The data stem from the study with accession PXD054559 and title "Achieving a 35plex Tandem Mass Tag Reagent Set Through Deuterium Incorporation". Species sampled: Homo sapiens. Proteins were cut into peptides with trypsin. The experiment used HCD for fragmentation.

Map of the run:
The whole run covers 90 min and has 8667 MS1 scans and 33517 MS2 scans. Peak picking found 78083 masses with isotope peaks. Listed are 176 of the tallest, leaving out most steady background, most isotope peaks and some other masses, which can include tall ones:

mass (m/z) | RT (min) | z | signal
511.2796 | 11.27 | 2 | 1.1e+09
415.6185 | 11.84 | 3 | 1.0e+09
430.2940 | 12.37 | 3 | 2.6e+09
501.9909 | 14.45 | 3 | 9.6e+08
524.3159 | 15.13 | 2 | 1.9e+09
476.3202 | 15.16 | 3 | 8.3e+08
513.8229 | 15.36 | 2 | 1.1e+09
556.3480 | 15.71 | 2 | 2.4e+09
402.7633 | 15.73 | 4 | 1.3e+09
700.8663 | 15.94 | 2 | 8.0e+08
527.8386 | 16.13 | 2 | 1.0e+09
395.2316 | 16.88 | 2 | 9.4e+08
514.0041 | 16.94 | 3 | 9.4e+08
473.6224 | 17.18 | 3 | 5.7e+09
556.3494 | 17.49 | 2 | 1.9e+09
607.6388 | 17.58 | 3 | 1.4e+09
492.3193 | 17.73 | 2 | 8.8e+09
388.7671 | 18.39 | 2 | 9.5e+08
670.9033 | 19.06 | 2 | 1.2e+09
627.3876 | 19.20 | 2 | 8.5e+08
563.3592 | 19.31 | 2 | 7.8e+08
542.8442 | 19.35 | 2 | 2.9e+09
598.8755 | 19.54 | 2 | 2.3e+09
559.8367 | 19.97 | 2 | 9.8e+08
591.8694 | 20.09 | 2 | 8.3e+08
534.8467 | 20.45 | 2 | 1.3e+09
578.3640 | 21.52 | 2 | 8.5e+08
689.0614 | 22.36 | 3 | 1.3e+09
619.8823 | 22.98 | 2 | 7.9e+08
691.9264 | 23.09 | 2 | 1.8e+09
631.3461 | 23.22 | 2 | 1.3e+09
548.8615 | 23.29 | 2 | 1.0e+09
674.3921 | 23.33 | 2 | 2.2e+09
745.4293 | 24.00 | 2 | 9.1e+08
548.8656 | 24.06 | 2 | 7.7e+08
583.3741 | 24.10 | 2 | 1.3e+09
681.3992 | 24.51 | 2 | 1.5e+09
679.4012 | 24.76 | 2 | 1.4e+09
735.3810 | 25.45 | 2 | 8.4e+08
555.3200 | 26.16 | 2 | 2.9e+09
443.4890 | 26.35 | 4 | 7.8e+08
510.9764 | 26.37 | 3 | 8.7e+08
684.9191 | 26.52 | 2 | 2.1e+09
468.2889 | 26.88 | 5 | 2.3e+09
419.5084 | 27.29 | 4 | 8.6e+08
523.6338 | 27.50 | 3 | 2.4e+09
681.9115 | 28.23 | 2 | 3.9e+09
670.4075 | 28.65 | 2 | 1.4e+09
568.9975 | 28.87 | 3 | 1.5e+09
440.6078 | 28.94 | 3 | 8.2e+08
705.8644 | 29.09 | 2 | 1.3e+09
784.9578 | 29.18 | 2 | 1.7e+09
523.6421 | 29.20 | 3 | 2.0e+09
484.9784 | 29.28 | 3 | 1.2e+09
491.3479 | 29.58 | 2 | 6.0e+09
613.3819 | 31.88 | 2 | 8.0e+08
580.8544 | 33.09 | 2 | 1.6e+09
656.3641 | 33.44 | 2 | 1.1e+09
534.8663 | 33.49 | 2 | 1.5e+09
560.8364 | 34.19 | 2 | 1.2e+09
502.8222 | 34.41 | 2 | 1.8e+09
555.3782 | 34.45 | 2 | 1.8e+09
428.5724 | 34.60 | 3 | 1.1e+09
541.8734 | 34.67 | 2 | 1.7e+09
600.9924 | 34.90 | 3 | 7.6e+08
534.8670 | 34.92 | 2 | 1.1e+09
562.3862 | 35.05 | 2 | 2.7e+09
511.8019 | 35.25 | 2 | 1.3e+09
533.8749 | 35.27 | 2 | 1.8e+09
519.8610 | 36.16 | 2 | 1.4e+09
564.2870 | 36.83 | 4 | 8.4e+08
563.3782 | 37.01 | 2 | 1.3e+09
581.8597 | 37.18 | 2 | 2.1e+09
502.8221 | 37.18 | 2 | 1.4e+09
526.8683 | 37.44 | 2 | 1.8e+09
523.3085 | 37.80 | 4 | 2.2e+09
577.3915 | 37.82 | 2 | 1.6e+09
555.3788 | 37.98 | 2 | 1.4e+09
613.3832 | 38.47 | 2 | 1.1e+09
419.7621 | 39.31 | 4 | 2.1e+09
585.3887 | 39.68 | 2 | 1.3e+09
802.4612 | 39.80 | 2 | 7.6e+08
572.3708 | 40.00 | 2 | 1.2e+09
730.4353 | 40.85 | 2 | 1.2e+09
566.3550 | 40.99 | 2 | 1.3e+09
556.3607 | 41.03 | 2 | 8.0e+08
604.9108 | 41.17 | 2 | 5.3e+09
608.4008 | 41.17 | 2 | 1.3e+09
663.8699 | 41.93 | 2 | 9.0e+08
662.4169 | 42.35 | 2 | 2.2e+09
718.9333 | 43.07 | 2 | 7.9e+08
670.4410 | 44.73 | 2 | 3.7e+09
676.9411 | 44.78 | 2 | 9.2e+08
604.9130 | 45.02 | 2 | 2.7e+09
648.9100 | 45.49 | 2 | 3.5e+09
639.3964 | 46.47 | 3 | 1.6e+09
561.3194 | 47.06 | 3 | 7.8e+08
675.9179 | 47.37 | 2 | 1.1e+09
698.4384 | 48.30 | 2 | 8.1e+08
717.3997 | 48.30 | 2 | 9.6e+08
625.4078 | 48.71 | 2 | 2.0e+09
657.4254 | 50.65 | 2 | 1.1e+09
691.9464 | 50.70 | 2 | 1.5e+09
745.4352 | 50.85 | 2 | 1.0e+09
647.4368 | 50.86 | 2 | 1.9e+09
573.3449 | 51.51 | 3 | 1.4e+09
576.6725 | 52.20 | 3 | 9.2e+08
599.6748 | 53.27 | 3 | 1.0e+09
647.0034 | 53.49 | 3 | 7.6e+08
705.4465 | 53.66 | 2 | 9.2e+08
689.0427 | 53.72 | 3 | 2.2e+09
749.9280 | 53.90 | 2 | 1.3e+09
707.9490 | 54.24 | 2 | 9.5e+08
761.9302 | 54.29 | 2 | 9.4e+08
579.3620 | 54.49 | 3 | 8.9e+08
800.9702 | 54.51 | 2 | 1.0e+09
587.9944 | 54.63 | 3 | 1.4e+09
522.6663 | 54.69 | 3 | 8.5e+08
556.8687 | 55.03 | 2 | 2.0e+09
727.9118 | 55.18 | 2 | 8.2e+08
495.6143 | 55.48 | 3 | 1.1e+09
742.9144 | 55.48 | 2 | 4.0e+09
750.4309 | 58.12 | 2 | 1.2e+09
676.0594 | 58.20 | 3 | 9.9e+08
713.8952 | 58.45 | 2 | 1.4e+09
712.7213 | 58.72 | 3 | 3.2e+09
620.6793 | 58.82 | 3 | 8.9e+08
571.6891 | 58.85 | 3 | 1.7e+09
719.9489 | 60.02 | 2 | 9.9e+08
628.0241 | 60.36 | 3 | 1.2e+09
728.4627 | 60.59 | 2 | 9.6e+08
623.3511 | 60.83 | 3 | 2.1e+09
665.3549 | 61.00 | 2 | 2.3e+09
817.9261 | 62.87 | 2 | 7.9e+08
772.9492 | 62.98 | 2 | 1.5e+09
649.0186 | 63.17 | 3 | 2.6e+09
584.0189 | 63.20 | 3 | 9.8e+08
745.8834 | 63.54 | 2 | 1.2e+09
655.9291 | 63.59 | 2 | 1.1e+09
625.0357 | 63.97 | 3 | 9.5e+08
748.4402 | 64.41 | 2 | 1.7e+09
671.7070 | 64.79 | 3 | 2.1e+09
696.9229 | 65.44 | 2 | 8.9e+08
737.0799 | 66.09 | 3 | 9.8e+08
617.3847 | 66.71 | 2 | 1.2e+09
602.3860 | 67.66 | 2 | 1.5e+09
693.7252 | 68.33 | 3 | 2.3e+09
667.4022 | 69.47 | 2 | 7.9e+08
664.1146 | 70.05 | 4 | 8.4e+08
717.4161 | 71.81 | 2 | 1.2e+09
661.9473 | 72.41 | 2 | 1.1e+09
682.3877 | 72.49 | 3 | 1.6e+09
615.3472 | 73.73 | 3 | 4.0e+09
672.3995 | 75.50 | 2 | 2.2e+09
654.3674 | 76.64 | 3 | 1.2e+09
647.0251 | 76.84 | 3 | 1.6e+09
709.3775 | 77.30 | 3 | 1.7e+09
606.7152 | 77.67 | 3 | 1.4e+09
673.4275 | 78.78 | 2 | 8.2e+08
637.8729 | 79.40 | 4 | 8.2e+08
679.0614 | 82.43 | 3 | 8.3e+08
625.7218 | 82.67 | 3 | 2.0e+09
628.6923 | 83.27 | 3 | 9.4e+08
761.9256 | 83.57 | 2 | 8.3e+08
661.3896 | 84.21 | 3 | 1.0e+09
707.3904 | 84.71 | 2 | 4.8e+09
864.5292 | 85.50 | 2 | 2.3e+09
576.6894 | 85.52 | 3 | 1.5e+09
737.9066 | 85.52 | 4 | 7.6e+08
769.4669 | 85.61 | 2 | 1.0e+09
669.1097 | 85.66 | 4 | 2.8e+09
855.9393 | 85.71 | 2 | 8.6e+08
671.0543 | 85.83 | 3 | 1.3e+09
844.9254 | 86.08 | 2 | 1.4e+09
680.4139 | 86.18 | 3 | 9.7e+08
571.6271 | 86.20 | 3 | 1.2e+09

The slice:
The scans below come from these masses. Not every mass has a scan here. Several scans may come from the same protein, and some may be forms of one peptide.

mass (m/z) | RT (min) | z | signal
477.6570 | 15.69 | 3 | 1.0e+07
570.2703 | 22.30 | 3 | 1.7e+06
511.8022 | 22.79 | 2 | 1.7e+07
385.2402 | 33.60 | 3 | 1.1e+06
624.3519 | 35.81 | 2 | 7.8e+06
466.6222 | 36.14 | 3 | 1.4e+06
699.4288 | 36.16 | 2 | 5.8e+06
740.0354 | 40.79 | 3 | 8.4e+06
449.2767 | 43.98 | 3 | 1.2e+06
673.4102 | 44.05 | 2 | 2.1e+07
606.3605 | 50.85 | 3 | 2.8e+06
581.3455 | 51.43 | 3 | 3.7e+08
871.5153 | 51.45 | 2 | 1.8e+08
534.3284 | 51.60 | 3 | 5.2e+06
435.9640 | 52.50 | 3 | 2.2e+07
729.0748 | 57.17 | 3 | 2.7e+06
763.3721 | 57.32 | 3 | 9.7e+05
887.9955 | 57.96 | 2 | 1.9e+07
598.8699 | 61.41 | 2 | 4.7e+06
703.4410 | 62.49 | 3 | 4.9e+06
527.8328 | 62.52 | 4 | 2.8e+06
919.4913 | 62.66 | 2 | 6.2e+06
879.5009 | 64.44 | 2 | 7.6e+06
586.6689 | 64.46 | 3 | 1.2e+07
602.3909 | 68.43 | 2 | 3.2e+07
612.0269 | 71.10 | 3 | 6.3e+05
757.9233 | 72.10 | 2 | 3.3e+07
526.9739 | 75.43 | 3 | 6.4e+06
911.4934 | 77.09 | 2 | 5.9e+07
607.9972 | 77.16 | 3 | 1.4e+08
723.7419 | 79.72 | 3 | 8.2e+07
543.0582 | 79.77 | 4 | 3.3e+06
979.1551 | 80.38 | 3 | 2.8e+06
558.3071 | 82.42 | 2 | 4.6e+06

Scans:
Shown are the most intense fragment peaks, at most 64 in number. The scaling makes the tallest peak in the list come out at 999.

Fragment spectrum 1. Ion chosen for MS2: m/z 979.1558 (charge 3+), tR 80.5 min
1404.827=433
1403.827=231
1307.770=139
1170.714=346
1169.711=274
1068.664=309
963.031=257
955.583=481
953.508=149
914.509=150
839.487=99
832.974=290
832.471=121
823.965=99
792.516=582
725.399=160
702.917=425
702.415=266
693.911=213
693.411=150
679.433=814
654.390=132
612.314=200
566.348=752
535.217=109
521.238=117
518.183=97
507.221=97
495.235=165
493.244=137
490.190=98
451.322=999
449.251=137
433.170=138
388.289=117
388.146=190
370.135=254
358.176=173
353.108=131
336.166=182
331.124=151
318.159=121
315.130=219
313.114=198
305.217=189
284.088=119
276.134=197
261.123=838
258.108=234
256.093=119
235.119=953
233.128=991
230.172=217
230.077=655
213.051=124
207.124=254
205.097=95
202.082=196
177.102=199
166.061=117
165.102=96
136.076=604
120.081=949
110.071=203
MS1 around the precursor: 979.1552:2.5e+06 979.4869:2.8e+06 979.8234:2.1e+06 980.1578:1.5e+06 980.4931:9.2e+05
Suggested sequence: NDTGFQEGYPYPYPHTLYLLDK[TMTpro] (high, 99%)
From: Large ribosomal subunit protein mL37 (MRPL37, Q9BZE1)
Fragment assignments:
y1 451.322
y2 566.348
y3 679.433
y4 792.516
y5 955.583
y6 1068.664
y7 1169.711
y9 1403.827
y9^2 702.415
y11^2 832.471
b2 230.077
b3 331.124
b4 388.146
b5 535.217
y9-H2O^2 693.411
y9-NH3^2 693.911
y11-NH3^2 823.965
b2-NH3 213.051
b3-H2O 313.114
b4-H2O 370.135
b5-NH3 518.183
a2 202.082
a5 507.221
int. GF-CO 177.102
int. GF 205.097
int. PH-CO 207.124
int. YP-CO 233.128
int. PH 235.119
int. QE 258.108
int. YP 261.123
int. FQ 276.134
int. QEG 315.130
int. PHT-H2O 318.159
int. PHT 336.166
int. PYP 358.176
int. PHTL 449.251
int. PYPH 495.235
int. YPYP 521.238
int. PHTLY 612.314
int. PHTLYL 725.399
imm H 110.071
imm F 120.081
imm Y 136.076
tag ion 305.217
y9^2 13C 702.917
y7 13C 1170.714

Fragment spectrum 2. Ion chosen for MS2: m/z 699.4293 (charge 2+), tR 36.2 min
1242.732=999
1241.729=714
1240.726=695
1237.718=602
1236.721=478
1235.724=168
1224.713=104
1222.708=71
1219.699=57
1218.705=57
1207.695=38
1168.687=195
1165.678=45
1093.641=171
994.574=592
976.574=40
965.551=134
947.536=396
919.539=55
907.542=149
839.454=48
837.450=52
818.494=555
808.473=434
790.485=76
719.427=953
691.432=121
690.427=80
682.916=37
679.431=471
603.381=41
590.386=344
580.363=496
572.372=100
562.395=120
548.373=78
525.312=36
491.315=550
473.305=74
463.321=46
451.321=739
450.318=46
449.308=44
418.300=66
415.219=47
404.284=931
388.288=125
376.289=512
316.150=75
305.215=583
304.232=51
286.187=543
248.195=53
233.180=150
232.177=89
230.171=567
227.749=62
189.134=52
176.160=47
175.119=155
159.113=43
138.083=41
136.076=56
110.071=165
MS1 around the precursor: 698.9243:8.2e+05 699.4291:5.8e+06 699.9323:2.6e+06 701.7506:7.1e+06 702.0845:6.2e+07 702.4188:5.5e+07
Suggested sequence: [TMTpro]-VSVEVEK[TMTpro] (high, 99%)
From: Isoform A of Ketohexokinase (KHK, P50053-2) (or a close relative)
Fragment assignments:
y1 451.321
y2 580.363
y3 679.431
y4 808.473
y5 907.542
y6 994.574
b1 404.284
b2 491.315
b3 590.386
b4 719.427
b5 818.494
b6 947.536
b2-H2O 473.305
b3-H2O 572.372
a1 376.289
a2 463.321
a4 691.432
a6 919.539
prec-H2O^2 690.427
int. SVE 316.150
int. SVEV 415.219
tag ion 305.215

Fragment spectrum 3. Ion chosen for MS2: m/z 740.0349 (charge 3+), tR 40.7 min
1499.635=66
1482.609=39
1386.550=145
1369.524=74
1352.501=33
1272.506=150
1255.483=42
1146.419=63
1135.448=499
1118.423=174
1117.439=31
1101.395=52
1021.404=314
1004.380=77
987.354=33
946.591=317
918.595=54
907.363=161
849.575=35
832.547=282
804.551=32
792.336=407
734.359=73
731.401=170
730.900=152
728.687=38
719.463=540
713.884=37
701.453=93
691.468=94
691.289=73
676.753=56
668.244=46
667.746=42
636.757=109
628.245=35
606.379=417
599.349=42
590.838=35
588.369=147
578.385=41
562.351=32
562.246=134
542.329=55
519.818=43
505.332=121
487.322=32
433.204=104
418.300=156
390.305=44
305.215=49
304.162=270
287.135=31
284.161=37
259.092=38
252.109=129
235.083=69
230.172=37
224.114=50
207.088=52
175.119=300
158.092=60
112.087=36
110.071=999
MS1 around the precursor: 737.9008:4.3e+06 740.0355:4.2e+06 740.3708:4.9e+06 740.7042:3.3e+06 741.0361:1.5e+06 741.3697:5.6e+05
Suggested sequence: [TMTpro]-LSTLLNHNNDTEEEER (high, 99%)
From: Nipped-B-like protein (NIPBL, Q6KC79)
Fragment assignments:
y1 175.119
y2 304.162
y3 433.204
y4 562.246
y5 691.289
y6 792.336
y7 907.363
y8 1021.404
y9 1135.448
y10 1272.506
y10^2 636.757
y11 1386.550
y12 1499.635
b1 418.300
b2 505.332
b3 606.379
b4 719.463
b5 832.547
b6 946.591
b7^2 542.329
b8^2 599.349
b10^2 713.884
y1-NH3 158.092
y2-NH3 287.135
y8-NH3 1004.380
y9-H2O 1117.439
y9-NH3 1118.423
y10-NH3 1255.483
y10-NH3^2 628.245
y11-NH3 1369.524
y12-NH3 1482.609
b2-H2O 487.322
b3-H2O 588.369
b4-H2O 701.453
b8-NH3^2 590.838
a1 390.305
a3 578.385
a4 691.468
a5 804.551
a6 918.595
prec-NH3^3 734.359
int. NH-CO 224.114
int. NH 252.109
int. EE 259.092
imm H 110.071
imm R-NH3 112.087
tag ion 305.215

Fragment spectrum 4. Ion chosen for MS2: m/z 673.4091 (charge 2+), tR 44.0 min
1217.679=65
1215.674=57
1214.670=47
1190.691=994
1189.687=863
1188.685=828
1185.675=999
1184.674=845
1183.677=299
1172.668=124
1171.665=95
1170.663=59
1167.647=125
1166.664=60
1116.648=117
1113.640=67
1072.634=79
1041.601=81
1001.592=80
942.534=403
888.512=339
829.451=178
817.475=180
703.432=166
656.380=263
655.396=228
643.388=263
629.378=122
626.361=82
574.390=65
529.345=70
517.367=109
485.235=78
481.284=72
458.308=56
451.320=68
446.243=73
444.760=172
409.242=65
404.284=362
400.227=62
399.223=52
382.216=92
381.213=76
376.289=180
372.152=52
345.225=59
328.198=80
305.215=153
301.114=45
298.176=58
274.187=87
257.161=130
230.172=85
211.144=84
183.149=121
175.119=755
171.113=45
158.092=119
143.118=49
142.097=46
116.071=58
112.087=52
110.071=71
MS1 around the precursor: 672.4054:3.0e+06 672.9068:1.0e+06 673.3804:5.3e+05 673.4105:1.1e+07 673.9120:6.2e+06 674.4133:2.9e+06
Suggested sequence: [TMTpro]-VLGENAIAVR (high, 99%)
From: Nipped-B-like protein (NIPBL, Q6KC79)
Fragment assignments:
y1 175.119
y2 274.187
y3 345.225
y4 458.308
y5 529.345
y6 643.388
y8 829.451
y9 942.534
b1 404.284
b2 517.367
b3 574.390
b4 703.432
b5 817.475
b6 888.512
b7 1001.592
b8 1072.634
y1-NH3 158.092
y2-NH3 257.161
y3-NH3 328.198
y6-NH3 626.361
a1 376.289
int. GEN 301.114
int. GENA 372.152
imm R-NH3 112.087
tag ion 305.215

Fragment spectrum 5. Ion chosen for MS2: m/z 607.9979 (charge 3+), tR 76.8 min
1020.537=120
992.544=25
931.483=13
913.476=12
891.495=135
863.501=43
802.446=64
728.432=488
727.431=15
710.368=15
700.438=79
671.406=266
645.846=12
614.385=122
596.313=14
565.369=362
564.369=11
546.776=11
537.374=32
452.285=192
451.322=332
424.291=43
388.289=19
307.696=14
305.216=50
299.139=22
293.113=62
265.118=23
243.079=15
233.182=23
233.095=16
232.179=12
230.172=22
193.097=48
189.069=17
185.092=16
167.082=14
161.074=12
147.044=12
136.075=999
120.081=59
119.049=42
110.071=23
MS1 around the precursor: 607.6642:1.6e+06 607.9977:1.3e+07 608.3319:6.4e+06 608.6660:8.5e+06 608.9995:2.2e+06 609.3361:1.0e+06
Suggested sequence: [TMTpro]-FLYYEMGYK[TMTpro] (high, 99%)
From: Glycerol-3-phosphate dehydrogenase, mitochondrial (GPD2, P43304)
Fragment assignments:
y1 451.322
y2 614.385
y2^2 307.696
y3 671.406
y4 802.446
y5 931.483
b1 452.285
b2 565.369
b3 728.432
b4 891.495
b5 1020.537
y5-H2O 913.476
a1 424.291
a2 537.374
a3 700.438
a4 863.501
a5 992.544
int. MG-CO 161.074
int. MG 189.069
int. YE-CO 265.118
int. YE 293.113
imm F 120.081
imm Y 136.075
tag ion 305.216

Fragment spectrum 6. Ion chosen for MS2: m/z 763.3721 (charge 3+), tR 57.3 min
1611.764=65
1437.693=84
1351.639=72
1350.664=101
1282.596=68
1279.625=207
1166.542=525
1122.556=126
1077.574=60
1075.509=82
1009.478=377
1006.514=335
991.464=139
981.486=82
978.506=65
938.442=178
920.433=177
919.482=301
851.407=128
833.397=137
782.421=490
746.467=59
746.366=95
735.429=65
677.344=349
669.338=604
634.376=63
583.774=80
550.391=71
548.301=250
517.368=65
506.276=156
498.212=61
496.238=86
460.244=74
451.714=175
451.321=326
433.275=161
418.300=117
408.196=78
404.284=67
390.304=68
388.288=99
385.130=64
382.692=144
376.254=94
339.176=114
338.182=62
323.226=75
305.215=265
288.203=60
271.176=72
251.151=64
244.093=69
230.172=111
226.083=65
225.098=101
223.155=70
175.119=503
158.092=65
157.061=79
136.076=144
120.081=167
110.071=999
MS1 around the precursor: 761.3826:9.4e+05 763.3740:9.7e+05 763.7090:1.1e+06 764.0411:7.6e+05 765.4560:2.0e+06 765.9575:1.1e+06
Suggested sequence: [TMTpro]-QDESSSALC[Carbamidomethyl]SHLYSMIR (high, 99%)
From: Nipped-B-like protein (NIPBL, Q6KC79)
Fragment assignments:
y1 175.119
y2 288.203
y4 506.276
y5 669.338
y6 782.421
y7 919.482
y7^2 460.244
y8 1006.514
y9 1166.542
y9^2 583.774
y10 1279.625
y11 1350.664
y12 1437.693
y14 1611.764
b1 433.275
b2 548.301
b3 677.344
b5 851.407
b6 938.442
b7 1009.478
b8 1122.556
b9 1282.596
y1-NH3 158.092
y2-NH3 271.176
b4-H2O 746.366
b5-H2O 833.397
b6-H2O 920.433
b7-H2O 991.464
a7 981.486
int. HL-CO 223.155
int. SH 225.098
int. HL 251.151
int. SHL 338.182
int. C[Carbamidomethyl]SH 385.130
int. LC[Carbamidomethyl]SH 498.212
imm H 110.071
imm Y 136.076
tag ion 305.215

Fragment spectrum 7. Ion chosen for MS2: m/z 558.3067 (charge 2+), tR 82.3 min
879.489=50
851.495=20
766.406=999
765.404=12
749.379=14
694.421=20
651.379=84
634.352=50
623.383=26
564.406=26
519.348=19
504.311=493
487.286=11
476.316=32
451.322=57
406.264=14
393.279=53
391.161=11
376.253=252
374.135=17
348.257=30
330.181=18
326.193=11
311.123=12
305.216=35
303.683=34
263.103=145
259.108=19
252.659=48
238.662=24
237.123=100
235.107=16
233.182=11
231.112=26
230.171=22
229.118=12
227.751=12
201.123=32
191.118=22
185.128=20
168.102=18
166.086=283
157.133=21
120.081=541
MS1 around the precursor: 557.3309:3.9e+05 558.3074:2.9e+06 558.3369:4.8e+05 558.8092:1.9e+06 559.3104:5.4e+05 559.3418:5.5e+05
Suggested sequence: [TMTpro]-AQFDLAF (high, 99%)
From: Procollagen-lysine,2-oxoglutarate 5-dioxygenase 1 (PLOD1, Q02809)
Fragment assignments:
y1 166.086
y2 237.123
b1 376.253
b2 504.311
b3 651.379
b4 766.406
b5 879.489
b2-NH3 487.286
b3-NH3 634.352
b4-NH3 749.379
a1 348.257
a2 476.316
a3 623.383
a5 851.495
int. LA-CO 157.133
int. LA 185.128
int. DL-CO 201.123
int. DL 229.118
int. FD-CO 235.107
int. FD 263.103
int. QFD 391.161
imm F 120.081
tag ion 305.216

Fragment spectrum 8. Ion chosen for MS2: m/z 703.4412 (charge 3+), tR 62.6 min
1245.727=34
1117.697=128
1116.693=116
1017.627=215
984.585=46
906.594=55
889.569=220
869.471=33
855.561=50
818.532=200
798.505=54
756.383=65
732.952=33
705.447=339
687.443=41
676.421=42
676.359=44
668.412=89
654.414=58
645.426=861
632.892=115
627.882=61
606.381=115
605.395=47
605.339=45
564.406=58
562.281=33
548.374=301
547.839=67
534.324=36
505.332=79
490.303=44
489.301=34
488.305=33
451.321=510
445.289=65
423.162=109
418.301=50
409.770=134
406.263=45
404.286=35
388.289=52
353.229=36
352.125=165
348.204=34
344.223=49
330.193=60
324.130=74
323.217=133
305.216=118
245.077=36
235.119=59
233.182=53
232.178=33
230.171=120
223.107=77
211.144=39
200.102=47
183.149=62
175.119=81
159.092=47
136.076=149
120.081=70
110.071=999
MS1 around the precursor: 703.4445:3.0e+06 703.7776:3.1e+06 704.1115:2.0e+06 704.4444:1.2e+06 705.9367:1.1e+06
Suggested sequence: [TMTpro]-TVTVLAQVHPIPPK[TMTpro] (high, 99%)
From: ATPase family AAA domain-containing protein 5 (ATAD5, Q96QE3)
Fragment assignments:
y1 451.321
y2 548.374
y3 645.426
y3^2 323.217
y5 855.561
b1 406.263
b2 505.332
b3 606.381
b4 705.447
b5 818.532
b6 889.569
b7 1017.627
b8 1116.693
y6-NH3^2 488.305
b4-H2O 687.443
int. PI-CO 183.149
int. AQ 200.102
int. PI 211.144
int. HP 235.119
int. HPI 348.204
imm H 110.071
tag ion 305.216
b8 13C 1117.697

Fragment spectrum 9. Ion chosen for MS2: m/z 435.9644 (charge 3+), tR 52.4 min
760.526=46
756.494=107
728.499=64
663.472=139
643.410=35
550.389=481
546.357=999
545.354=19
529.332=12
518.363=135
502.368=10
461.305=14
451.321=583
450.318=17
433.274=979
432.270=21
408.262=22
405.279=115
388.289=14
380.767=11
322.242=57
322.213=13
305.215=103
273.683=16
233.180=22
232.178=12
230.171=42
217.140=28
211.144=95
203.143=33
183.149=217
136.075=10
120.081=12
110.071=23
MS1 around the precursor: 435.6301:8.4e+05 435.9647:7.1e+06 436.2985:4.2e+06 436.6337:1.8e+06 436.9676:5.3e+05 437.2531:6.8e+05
Suggested sequence: [TMTpro]-AGLPIVK[TMTpro] (low, 40%); alternatively [TMTpro]-AGLPVIK[TMTpro] (very low, 35%)
The order of two neighbouring residues is in doubt.
Fragment assignments under the best match:
y1 451.321
y2 550.389
y3 663.472
y4 760.526
y4^2 380.767
b2 433.274
b3 546.357
b4 643.410
b5 756.494
a2 405.279
a3 518.363
a5 728.499
int. LP-CO 183.149
int. LP 211.144
tag ion 305.215

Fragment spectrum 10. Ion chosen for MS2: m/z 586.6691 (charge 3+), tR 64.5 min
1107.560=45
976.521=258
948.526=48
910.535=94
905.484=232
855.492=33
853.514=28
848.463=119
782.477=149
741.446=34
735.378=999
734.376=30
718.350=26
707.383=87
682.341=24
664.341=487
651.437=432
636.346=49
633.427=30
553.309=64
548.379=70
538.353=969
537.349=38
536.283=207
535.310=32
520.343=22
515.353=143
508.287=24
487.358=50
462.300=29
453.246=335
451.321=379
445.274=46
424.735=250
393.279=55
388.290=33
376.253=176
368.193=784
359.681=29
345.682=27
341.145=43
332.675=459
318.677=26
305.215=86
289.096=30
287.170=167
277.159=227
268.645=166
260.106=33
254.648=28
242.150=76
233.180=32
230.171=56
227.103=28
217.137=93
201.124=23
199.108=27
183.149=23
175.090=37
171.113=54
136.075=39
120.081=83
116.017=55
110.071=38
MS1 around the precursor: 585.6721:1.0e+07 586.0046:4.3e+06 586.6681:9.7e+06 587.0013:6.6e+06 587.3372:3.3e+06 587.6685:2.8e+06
Suggested sequence: [TMTpro]-AC[Carbamidomethyl]QALGAMLSK[TMTpro] (high, 99%)
From: Negative elongation factor C/D (NELFCD, Q8IXH7)
Fragment assignments:
y1 451.321
y2 538.353
y3 651.437
y4 782.477
y5 853.514
y6 910.535
b1 376.253
b2 536.283
b3 664.341
b4 735.378
b5 848.463
b6 905.484
b7 976.521
b8 1107.560
y2-H2O 520.343
y3-H2O 633.427
b4-NH3 718.350
a2 508.287
a3 636.346
a4 707.383
a7 948.526
int. LG 171.113
int. LS 201.124
int. ALG 242.150
int. GAM 260.106
int. C[Carbamidomethyl]Q 289.096
tag ion 305.215

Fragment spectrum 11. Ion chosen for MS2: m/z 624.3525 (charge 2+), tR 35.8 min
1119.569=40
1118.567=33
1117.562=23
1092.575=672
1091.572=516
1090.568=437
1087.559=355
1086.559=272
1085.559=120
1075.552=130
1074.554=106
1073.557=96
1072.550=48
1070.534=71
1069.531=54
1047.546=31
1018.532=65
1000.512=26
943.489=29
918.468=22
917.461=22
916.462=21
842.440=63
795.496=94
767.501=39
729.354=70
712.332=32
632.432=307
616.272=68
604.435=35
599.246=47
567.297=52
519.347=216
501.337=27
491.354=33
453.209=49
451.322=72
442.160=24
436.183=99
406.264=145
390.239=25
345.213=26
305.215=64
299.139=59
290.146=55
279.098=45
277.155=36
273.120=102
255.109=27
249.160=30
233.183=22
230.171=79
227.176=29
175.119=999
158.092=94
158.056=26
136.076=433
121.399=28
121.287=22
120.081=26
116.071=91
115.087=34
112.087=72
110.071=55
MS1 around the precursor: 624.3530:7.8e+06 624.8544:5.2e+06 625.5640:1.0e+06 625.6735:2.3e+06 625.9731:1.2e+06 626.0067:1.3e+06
Suggested sequence: [TMTpro]-TILYYDR (high, 99%)
From: Isoform A of Ketohexokinase (KHK, P50053-2)
Fragment assignments:
y1 175.119
y2 290.146
y3 453.209
y4 616.272
y5 729.354
y6 842.440
b1 406.264
b2 519.347
b3 632.432
b4 795.496
y1-NH3 158.092
y2-NH3 273.120
y3-NH3 436.183
y4-NH3 599.246
y5-NH3 712.332
b2-H2O 501.337
a2 491.354
a3 604.435
a4 767.501
int. IL 227.176
int. LY-CO 249.160
int. LY 277.155
int. YD 279.098
int. ILY 390.239
int. YYD 442.160
imm R-NH3 112.087
imm Y 136.076
tag ion 305.215

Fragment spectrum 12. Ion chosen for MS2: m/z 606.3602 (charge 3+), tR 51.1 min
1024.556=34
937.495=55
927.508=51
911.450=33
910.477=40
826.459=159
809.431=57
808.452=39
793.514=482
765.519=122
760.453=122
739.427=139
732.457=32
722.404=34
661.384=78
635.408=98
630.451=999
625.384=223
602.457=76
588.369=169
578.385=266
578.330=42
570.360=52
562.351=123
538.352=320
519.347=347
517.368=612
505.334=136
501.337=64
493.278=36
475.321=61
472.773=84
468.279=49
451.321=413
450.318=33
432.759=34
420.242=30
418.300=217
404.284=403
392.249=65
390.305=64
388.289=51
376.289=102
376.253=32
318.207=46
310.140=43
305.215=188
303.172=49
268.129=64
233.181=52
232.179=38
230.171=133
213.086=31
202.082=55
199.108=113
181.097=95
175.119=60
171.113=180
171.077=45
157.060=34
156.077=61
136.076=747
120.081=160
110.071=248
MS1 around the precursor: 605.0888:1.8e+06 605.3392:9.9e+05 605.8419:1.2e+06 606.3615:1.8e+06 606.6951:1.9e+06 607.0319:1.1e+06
Suggested sequence: [TMTpro]-VILYPTSNSSK[TMTpro] (high, 99%)
From: Calcium-dependent secretion activator 2 (CADPS2, Q86UW7)
Fragment assignments:
y1 451.321
y2 538.352
y3 625.384
y4 739.427
y5 826.459
y6 927.508
y7 1024.556
b1 404.284
b2 517.368
b3 630.451
b4 793.514
y4-NH3 722.404
y5-H2O 808.452
y5-NH3 809.431
y6-NH3 910.477
a1 376.289
a3 602.457
a4 765.519
int. PT-CO 171.113
int. PT-H2O 181.097
int. PT 199.108
int. SN 202.082
imm Y 136.076
tag ion 305.215

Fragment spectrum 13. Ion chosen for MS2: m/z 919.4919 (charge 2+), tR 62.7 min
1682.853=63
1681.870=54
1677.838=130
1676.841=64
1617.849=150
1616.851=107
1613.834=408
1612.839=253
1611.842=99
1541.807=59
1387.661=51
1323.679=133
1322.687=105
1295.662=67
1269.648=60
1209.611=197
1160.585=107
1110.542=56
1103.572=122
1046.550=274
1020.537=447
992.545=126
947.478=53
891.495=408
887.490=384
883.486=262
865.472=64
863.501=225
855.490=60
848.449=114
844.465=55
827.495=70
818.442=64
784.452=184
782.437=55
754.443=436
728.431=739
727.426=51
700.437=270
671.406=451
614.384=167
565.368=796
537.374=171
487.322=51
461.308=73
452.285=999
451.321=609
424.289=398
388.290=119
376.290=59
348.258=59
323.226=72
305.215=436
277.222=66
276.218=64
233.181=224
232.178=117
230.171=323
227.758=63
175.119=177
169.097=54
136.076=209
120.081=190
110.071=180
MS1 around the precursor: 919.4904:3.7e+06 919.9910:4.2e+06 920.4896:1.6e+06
Against scan 5, the neutral mass is about 16.00 Da heavier. Shared peaks include that scan's b1, b2, b3, b4, b5, y1, y2 and y3. Shifted by that mass: that scan's y4 to 818.442, y5 to 947.478.
Suggested sequence: [TMTpro]-FLYYEM[Oxidation]GYK[TMTpro] (high, 99%)
From: Glycerol-3-phosphate dehydrogenase, mitochondrial (GPD2, P43304)
Fragment assignments:
y1 451.321
y2 614.384
y3 671.406
y4 818.442
y5 947.478
y6 1110.542
b1 452.285
b2 565.368
b3 728.431
b4 891.495
b5 1020.537
b8 1387.661
y4-CH4SO 754.443
y5-CH4SO 883.486
y6-CH4SO 1046.550
y7-CH4SO 1209.611
b6-CH4SO 1103.572
a1 424.289
a2 537.374
a3 700.437
a4 863.501
a5 992.545
prec-CH4SO^2 887.490
imm F 120.081
imm Y 136.076
tag ion 305.215

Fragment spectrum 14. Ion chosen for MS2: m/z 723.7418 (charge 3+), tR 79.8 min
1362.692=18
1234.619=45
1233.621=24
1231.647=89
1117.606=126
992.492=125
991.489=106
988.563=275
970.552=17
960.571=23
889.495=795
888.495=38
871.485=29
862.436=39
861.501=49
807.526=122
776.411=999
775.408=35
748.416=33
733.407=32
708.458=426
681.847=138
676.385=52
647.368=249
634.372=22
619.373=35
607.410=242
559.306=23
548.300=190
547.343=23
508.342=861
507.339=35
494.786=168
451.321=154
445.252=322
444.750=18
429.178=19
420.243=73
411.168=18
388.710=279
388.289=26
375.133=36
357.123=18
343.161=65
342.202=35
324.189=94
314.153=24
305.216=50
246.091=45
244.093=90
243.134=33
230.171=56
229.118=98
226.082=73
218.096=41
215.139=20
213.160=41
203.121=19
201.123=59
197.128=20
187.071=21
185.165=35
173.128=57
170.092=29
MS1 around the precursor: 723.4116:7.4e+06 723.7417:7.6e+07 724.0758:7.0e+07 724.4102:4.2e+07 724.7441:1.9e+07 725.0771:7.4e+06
Suggested sequence: [TMTpro]-DQVELVENMVTVGK[TMTpro] (high, 99%)
From: Adenosine 5'-monophosphoramidase HINT3 (HINT3, Q9NQE9)
Fragment assignments:
y1 451.321
y2 508.342
y3 607.410
y4 708.458
y5 807.526
b1 420.243
b2 548.300
b3 647.368
b4 776.411
b5 889.495
b6 988.563
b7 1117.606
b8 1231.647
b9 1362.692
b5-H2O 871.485
b6-H2O 970.552
a3 619.373
a4 748.416
a5 861.501
a6 960.571
int. VT-CO 173.128
int. LV-CO 185.165
int. VT 201.123
int. LV 213.160
int. EL-CO 215.139
int. NM-CO 218.096
int. EN-H2O 226.082
int. VE 229.118
int. EL 243.134
int. EN 244.093
int. NM 246.091
int. VEL-H2O 324.189
int. VEL 342.202
int. VEN 343.161
int. ENM-H2O 357.123
int. ENM 375.133
tag ion 305.216

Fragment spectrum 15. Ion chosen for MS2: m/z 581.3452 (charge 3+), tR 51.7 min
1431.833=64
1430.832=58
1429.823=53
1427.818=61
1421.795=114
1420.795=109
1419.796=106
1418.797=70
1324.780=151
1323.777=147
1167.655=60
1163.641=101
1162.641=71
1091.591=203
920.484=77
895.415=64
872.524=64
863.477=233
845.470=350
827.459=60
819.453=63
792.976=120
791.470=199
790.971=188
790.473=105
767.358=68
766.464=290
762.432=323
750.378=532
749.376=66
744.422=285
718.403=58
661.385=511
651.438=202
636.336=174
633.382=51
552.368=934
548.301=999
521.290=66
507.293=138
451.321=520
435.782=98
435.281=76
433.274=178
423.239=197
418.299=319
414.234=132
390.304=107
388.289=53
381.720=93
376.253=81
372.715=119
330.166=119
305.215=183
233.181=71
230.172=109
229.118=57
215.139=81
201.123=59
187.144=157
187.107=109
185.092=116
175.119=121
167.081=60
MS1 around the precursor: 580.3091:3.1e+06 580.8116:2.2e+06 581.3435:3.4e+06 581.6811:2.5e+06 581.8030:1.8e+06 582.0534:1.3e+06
Suggested sequence: [TMTpro]-QDLTTLDVTK[TMTpro] (high, 99%)
From: Eukaryotic translation initiation factor 2 subunit 3 (EIF2S3, P41091) (or a close relative)
Fragment assignments:
y1 451.321
y2 552.368
y3 651.438
y4 766.464
b1 433.274
b2 548.301
b3 661.385
b4 762.432
b5 863.477
b7 1091.591
b4-H2O 744.422
b5-H2O 845.470
int. LT-CO 187.144
int. VT 201.123
int. LT 215.139
int. DL 229.118
int. DLT 330.166
tag ion 305.215

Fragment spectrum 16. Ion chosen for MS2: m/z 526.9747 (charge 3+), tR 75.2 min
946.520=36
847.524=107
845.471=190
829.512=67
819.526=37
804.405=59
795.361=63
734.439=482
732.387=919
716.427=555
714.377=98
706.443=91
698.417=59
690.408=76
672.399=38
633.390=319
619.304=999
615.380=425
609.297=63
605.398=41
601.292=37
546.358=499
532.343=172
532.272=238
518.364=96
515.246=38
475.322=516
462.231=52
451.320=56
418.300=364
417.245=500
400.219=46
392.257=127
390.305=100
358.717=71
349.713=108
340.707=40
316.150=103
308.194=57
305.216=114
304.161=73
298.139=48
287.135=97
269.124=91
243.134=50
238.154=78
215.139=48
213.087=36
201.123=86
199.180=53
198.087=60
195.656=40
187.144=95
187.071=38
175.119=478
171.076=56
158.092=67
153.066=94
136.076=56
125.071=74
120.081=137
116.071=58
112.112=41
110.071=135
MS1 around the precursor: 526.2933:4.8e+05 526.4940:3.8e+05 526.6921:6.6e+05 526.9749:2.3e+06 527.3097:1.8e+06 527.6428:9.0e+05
Suggested sequence: [TMTpro]-IGASTLLSDIER (high, 99%)
From: Deoxyribose-phosphate aldolase (DERA, Q9Y315)
Fragment assignments:
y1 175.119
y2 304.161
y3 417.245
y4 532.272
y5 619.304
y6 732.387
y7 845.471
y8 946.520
b1 418.300
b2 475.322
b3 546.358
b4 633.390
b5 734.439
b6 847.524
y1-NH3 158.092
y2-NH3 287.135
y3-NH3 400.219
y4-NH3 515.246
y5-H2O 601.292
y6-H2O 714.377
b4-H2O 615.380
b5-H2O 716.427
b6-H2O 829.512
a1 390.305
a3 518.364
a4 605.398
a5 706.443
a6 819.526
int. TL-CO 187.144
int. LS 201.123
int. TL 215.139
int. IE 243.134
int. LSD-H2O 298.139
int. LSD 316.150
tag ion 305.216

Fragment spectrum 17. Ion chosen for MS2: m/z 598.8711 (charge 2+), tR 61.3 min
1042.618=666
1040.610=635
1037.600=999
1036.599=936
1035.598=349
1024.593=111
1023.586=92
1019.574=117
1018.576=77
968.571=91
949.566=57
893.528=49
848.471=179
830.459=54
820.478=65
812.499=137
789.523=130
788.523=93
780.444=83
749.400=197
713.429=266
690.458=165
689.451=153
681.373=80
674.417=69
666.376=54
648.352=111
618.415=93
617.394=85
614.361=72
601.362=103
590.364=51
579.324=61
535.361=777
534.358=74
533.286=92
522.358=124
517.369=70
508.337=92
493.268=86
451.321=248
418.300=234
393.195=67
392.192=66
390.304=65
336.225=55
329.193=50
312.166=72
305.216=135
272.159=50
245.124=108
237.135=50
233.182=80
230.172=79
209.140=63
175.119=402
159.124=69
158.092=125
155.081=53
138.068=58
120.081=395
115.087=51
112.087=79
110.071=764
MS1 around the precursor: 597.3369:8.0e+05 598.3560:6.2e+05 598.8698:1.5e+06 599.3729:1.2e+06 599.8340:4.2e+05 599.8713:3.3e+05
Suggested sequence: [TMTpro]-LVTAVFSR (high, 99%)
From: Nipped-B-like protein (NIPBL, Q6KC79)
Fragment assignments:
y1 175.119
y5 579.324
b1 418.300
b2 517.369
b3 618.415
b4 689.451
b5 788.523
y1-NH3 158.092
y2-NH3 245.124
y3-NH3 392.192
a1 390.304
prec-NH3^2 590.364
imm R-NH3 112.087
imm F 120.081
tag ion 305.216

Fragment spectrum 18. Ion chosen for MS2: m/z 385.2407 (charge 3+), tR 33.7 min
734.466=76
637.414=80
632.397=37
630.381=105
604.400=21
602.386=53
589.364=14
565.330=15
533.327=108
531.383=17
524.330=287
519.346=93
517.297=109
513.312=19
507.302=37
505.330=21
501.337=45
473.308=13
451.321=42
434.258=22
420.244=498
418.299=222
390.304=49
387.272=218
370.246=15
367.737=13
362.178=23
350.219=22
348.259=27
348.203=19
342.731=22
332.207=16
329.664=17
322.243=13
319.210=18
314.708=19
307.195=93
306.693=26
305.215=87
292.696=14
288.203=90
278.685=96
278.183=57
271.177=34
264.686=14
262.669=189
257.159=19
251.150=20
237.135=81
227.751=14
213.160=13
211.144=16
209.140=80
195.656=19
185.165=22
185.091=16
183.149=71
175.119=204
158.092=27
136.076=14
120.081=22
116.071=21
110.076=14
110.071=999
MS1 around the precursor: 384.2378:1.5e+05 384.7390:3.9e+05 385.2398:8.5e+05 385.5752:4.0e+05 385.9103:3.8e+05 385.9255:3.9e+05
Suggested sequence: [TMTpro]-DPLHVLR (high, 99%)
From: Extracellular matrix organizing protein FRAS1 (FRAS1, Q86XX4)
Fragment assignments:
y1 175.119
y2 288.203
y3 387.272
y4 524.330
y4^2 262.669
y5 637.414
y5^2 319.210
y6 734.466
y6^2 367.737
b1 420.244
b2 517.297
b3 630.381
y1-NH3 158.092
y2-NH3 271.177
y3-NH3 370.246
y4-NH3 507.302
a3 602.386
int. PL-CO 183.149
int. VL-CO 185.165
int. HV-CO 209.140
int. PL 211.144
int. VL 213.160
int. HV 237.135
int. LH 251.150
int. PLH 348.203
int. LHV 350.219
imm H 110.071
tag ion 305.215

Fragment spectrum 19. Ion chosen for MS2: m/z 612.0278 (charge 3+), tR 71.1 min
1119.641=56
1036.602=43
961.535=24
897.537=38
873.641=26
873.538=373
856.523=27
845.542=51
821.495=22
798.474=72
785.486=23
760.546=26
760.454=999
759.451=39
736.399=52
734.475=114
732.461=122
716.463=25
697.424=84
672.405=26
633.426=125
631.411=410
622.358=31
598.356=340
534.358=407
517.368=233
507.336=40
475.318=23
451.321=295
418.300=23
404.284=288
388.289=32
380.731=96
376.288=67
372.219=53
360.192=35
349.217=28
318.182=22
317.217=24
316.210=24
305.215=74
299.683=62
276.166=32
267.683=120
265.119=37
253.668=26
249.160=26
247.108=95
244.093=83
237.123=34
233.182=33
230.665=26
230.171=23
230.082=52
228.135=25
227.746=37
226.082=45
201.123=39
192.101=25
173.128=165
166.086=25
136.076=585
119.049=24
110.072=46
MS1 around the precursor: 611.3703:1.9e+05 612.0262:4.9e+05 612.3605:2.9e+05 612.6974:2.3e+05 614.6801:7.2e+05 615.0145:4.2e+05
Suggested sequence: [TMTpro]-VLNELYTVM[Oxidation]K[TMTpro] (high, 99%)
From: SLIT-ROBO Rho GTPase-activating protein 1 (SRGAP1, Q7Z6B7)
Fragment assignments:
y1 451.321
y2 598.356
y2^2 299.683
y3 697.424
y3^2 349.217
y4 798.474
y5 961.535
b1 404.284
b2 517.368
b3 631.411
b4 760.454
b5 873.538
b6 1036.602
y2-CH4SO 534.358
y2-CH4SO^2 267.683
y3-CH4SO 633.426
y3-CH4SO^2 317.217
y4-CH4SO 734.475
y5-CH4SO 897.537
b7-H2O 1119.641
a1 376.288
a4 732.461
a5 845.542
int. TV-CO 173.128
int. TV 201.123
int. NE-H2O 226.082
int. LN 228.135
int. YT-CO 237.123
int. NE 244.093
int. YT-H2O 247.108
int. YT 265.119
imm Y 136.076
tag ion 305.215

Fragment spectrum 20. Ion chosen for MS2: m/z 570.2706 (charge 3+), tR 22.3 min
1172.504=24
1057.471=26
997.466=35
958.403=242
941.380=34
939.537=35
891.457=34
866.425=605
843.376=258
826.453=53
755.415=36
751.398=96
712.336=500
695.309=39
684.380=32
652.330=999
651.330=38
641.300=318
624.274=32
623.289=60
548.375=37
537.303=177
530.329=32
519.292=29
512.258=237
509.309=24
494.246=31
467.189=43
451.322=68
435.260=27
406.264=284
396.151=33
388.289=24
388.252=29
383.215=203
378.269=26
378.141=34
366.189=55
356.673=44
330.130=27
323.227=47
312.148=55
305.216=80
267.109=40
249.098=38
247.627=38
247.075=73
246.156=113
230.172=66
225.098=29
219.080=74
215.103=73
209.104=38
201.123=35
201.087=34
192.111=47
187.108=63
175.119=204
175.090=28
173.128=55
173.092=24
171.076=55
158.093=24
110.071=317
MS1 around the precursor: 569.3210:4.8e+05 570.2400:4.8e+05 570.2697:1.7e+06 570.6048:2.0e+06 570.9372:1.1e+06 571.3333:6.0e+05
Suggested sequence: [TMTpro]-TMDVDMAEEHAR (high, 99%)
From: Melanoma-associated antigen D4 (MAGED4, Q96JG8)
Fragment assignments:
y1 175.119
y2 246.156
y3 383.215
y3^2 192.111
y4 512.258
y5 641.300
y6 712.336
y6^2 356.673
y7 843.376
y8 958.403
y9 1057.471
y10 1172.504
b1 406.264
b2 537.303
b3 652.330
b4 751.398
b5 866.425
b6 997.466
y1-NH3 158.093
y3-NH3 366.189
y4-H2O 494.246
y4-H2O^2 247.627
y5-H2O 623.289
y5-NH3 624.274
y5-H2O^2 312.148
y6-NH3 695.309
y8-NH3 941.380
b2-H2O 519.292
a1 378.269
a2 509.309
int. AE-CO 173.092
int. DV-CO 187.108
int. AE 201.087
int. HA 209.104
int. DV 215.103
int. MD-CO 219.080
int. MD 247.075
int. EH-H2O 249.098
int. EH 267.109
int. DVD 330.130
int. EEH-H2O 378.141
int. EEH 396.151
int. AEEH 467.189
imm H 110.071
tag ion 305.216

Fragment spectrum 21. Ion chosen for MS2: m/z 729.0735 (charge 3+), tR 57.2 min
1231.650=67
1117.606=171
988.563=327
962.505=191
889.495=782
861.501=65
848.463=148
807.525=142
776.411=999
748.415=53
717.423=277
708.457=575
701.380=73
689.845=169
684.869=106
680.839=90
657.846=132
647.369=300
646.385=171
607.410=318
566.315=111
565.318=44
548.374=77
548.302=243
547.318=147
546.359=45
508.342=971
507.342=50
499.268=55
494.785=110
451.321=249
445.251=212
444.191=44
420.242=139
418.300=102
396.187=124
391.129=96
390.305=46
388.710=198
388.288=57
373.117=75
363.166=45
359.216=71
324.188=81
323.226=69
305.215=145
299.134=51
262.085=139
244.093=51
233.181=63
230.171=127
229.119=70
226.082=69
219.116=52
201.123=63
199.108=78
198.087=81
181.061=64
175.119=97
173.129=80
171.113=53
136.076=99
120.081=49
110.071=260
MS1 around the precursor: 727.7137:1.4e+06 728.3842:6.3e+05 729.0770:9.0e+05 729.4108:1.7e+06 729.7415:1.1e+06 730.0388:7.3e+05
Relative to scan 14, the neutral mass is about 16.00 Da heavier. The peaks in common include that scan's b6, b7, b8, y1, y2, y3, y4 and y5.
Suggested sequence: [TMTpro]-DQVELVENM[Oxidation]VTVGK[TMTpro] (high, 99%)
From: Adenosine 5'-monophosphoramidase HINT3 (HINT3, Q9NQE9)
Fragment assignments:
y1 451.321
y2 508.342
y3 607.410
y4 708.457
y5 807.525
b1 420.242
b2 548.302
b3 647.369
b4 776.411
b5 889.495
b6 988.563
b7 1117.606
b8 1231.650
a4 748.415
a5 861.501
int. VT-CO 173.129
int. VT 201.123
int. EN-H2O 226.082
int. VE 229.119
int. EN 244.093
int. NM[Oxidation] 262.085
int. ENM[Oxidation]-H2O 373.117
int. ENM[Oxidation] 391.129
tag ion 305.215

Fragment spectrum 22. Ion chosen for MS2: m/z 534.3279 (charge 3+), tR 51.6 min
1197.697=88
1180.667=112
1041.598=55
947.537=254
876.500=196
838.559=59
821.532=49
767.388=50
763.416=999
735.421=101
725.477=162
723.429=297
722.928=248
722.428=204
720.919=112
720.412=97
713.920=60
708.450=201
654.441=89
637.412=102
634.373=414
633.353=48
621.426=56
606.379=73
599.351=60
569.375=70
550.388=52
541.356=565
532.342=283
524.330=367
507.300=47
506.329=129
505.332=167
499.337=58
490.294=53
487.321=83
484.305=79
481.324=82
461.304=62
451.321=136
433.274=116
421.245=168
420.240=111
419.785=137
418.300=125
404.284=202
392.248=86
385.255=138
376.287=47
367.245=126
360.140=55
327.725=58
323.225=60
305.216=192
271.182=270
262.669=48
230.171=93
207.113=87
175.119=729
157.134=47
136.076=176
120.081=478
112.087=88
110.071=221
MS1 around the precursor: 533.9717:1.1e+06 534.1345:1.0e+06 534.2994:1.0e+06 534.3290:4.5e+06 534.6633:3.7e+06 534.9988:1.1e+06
Suggested sequence: [TMTpro]-VTEEIAIPLRR (high, 99%)
From: ATPase family AAA domain-containing protein 5 (ATAD5, Q96QE3)
Fragment assignments:
y1 175.119
y4 541.356
y4^2 271.182
y5 654.441
y5^2 327.725
y6 725.477
y7 838.559
y7^2 419.785
y8^2 484.305
y10 1197.697
y10^2 599.351
b1 404.284
b2 505.332
b3 634.373
b4 763.416
b5 876.500
b6 947.537
y4-NH3 524.330
y4-NH3^2 262.669
y5-NH3 637.412
y6-NH3 708.450
y7-NH3 821.532
y10-NH3 1180.667
b2-H2O 487.321
a1 376.287
a3 606.379
a4 735.421
int. TEE 360.140
int. PLR 367.245
imm R-NH3 112.087
tag ion 305.216

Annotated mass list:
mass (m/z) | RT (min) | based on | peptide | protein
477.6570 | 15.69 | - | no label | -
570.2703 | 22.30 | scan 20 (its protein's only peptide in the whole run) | [TMTpro]-TMDVDMAEEHAR | MAGED4 (rests on one peptide)
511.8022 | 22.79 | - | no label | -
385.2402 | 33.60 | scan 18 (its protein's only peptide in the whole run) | [TMTpro]-DPLHVLR | FRAS1 (rests on one peptide)
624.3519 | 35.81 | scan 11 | [TMTpro]-TILYYDR | KHK
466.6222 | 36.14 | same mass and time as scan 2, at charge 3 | [TMTpro]-VSVEVEK[TMTpro] | KHK (or a close relative)
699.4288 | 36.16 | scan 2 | [TMTpro]-VSVEVEK[TMTpro] | KHK (or a close relative)
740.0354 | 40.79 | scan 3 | [TMTpro]-LSTLLNHNNDTEEEER | NIPBL
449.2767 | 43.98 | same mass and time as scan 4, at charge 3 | [TMTpro]-VLGENAIAVR | NIPBL
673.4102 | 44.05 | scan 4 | [TMTpro]-VLGENAIAVR | NIPBL
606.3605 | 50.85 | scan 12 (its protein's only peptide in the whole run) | [TMTpro]-VILYPTSNSSK[TMTpro] | CADPS2 (rests on one peptide)
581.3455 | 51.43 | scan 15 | [TMTpro]-QDLTTLDVTK[TMTpro] | EIF2S3 (or a close relative)
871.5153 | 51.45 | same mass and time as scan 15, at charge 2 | [TMTpro]-QDLTTLDVTK[TMTpro] | EIF2S3 (or a close relative)
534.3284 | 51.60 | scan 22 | [TMTpro]-VTEEIAIPLRR | ATAD5
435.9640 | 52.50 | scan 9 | [TMTpro]-AGLPIVK[TMTpro] (only a guess) | -
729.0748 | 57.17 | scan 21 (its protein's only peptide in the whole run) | [TMTpro]-DQVELVENM[Oxidation]VTVGK[TMTpro] | HINT3 (rests on one peptide)
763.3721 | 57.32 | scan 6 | [TMTpro]-QDESSSALC[Carbamidomethyl]SHLYSMIR | NIPBL
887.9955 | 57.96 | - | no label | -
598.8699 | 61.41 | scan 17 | [TMTpro]-LVTAVFSR | NIPBL
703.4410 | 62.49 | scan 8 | [TMTpro]-TVTVLAQVHPIPPK[TMTpro] | ATAD5
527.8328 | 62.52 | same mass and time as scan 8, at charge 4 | [TMTpro]-TVTVLAQVHPIPPK[TMTpro] | ATAD5
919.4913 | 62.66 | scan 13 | [TMTpro]-FLYYEM[Oxidation]GYK[TMTpro] | GPD2
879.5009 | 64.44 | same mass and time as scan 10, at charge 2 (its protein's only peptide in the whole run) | [TMTpro]-AC[Carbamidomethyl]QALGAMLSK[TMTpro] | NELFCD (rests on one peptide)
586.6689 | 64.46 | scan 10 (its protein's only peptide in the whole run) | [TMTpro]-AC[Carbamidomethyl]QALGAMLSK[TMTpro] | NELFCD (rests on one peptide)
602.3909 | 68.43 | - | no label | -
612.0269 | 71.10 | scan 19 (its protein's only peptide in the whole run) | [TMTpro]-VLNELYTVM[Oxidation]K[TMTpro] | SRGAP1 (rests on one peptide)
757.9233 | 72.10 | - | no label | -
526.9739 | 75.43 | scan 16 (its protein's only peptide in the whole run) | [TMTpro]-IGASTLLSDIER | DERA (rests on one peptide)
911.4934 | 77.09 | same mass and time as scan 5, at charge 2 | [TMTpro]-FLYYEMGYK[TMTpro] | GPD2
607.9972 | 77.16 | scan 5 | [TMTpro]-FLYYEMGYK[TMTpro] | GPD2
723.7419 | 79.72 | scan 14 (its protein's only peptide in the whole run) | [TMTpro]-DQVELVENMVTVGK[TMTpro] | HINT3 (rests on one peptide)
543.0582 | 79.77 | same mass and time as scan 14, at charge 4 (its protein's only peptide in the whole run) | [TMTpro]-DQVELVENMVTVGK[TMTpro] | HINT3 (rests on one peptide)
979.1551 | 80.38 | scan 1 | NDTGFQEGYPYPYPHTLYLLDK[TMTpro] | MRPL37
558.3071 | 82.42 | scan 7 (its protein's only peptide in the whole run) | [TMTpro]-AQFDLAF | PLOD1 (rests on one peptide)

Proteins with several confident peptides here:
- Scans 2 and 11: 2 peptides of Isoform A of Ketohexokinase (KHK, P50053-2). These scans cover residues 109-115 and 168-174 of its 298 residues. 1 of the peptides could also come from a close relative.
- Scans 3, 4, 6 and 17: 4 peptides of Nipped-B-like protein (NIPBL, Q6KC79). These scans cover residues 1279-1294, 1437-1444, 1780-1789 and 2384-2400 of its 2804 residues.
- Scans 8 and 22: 2 peptides of ATPase family AAA domain-containing protein 5 (ATAD5, Q96QE3). These scans cover residues 321-334 and 720-730 of its 1844 residues.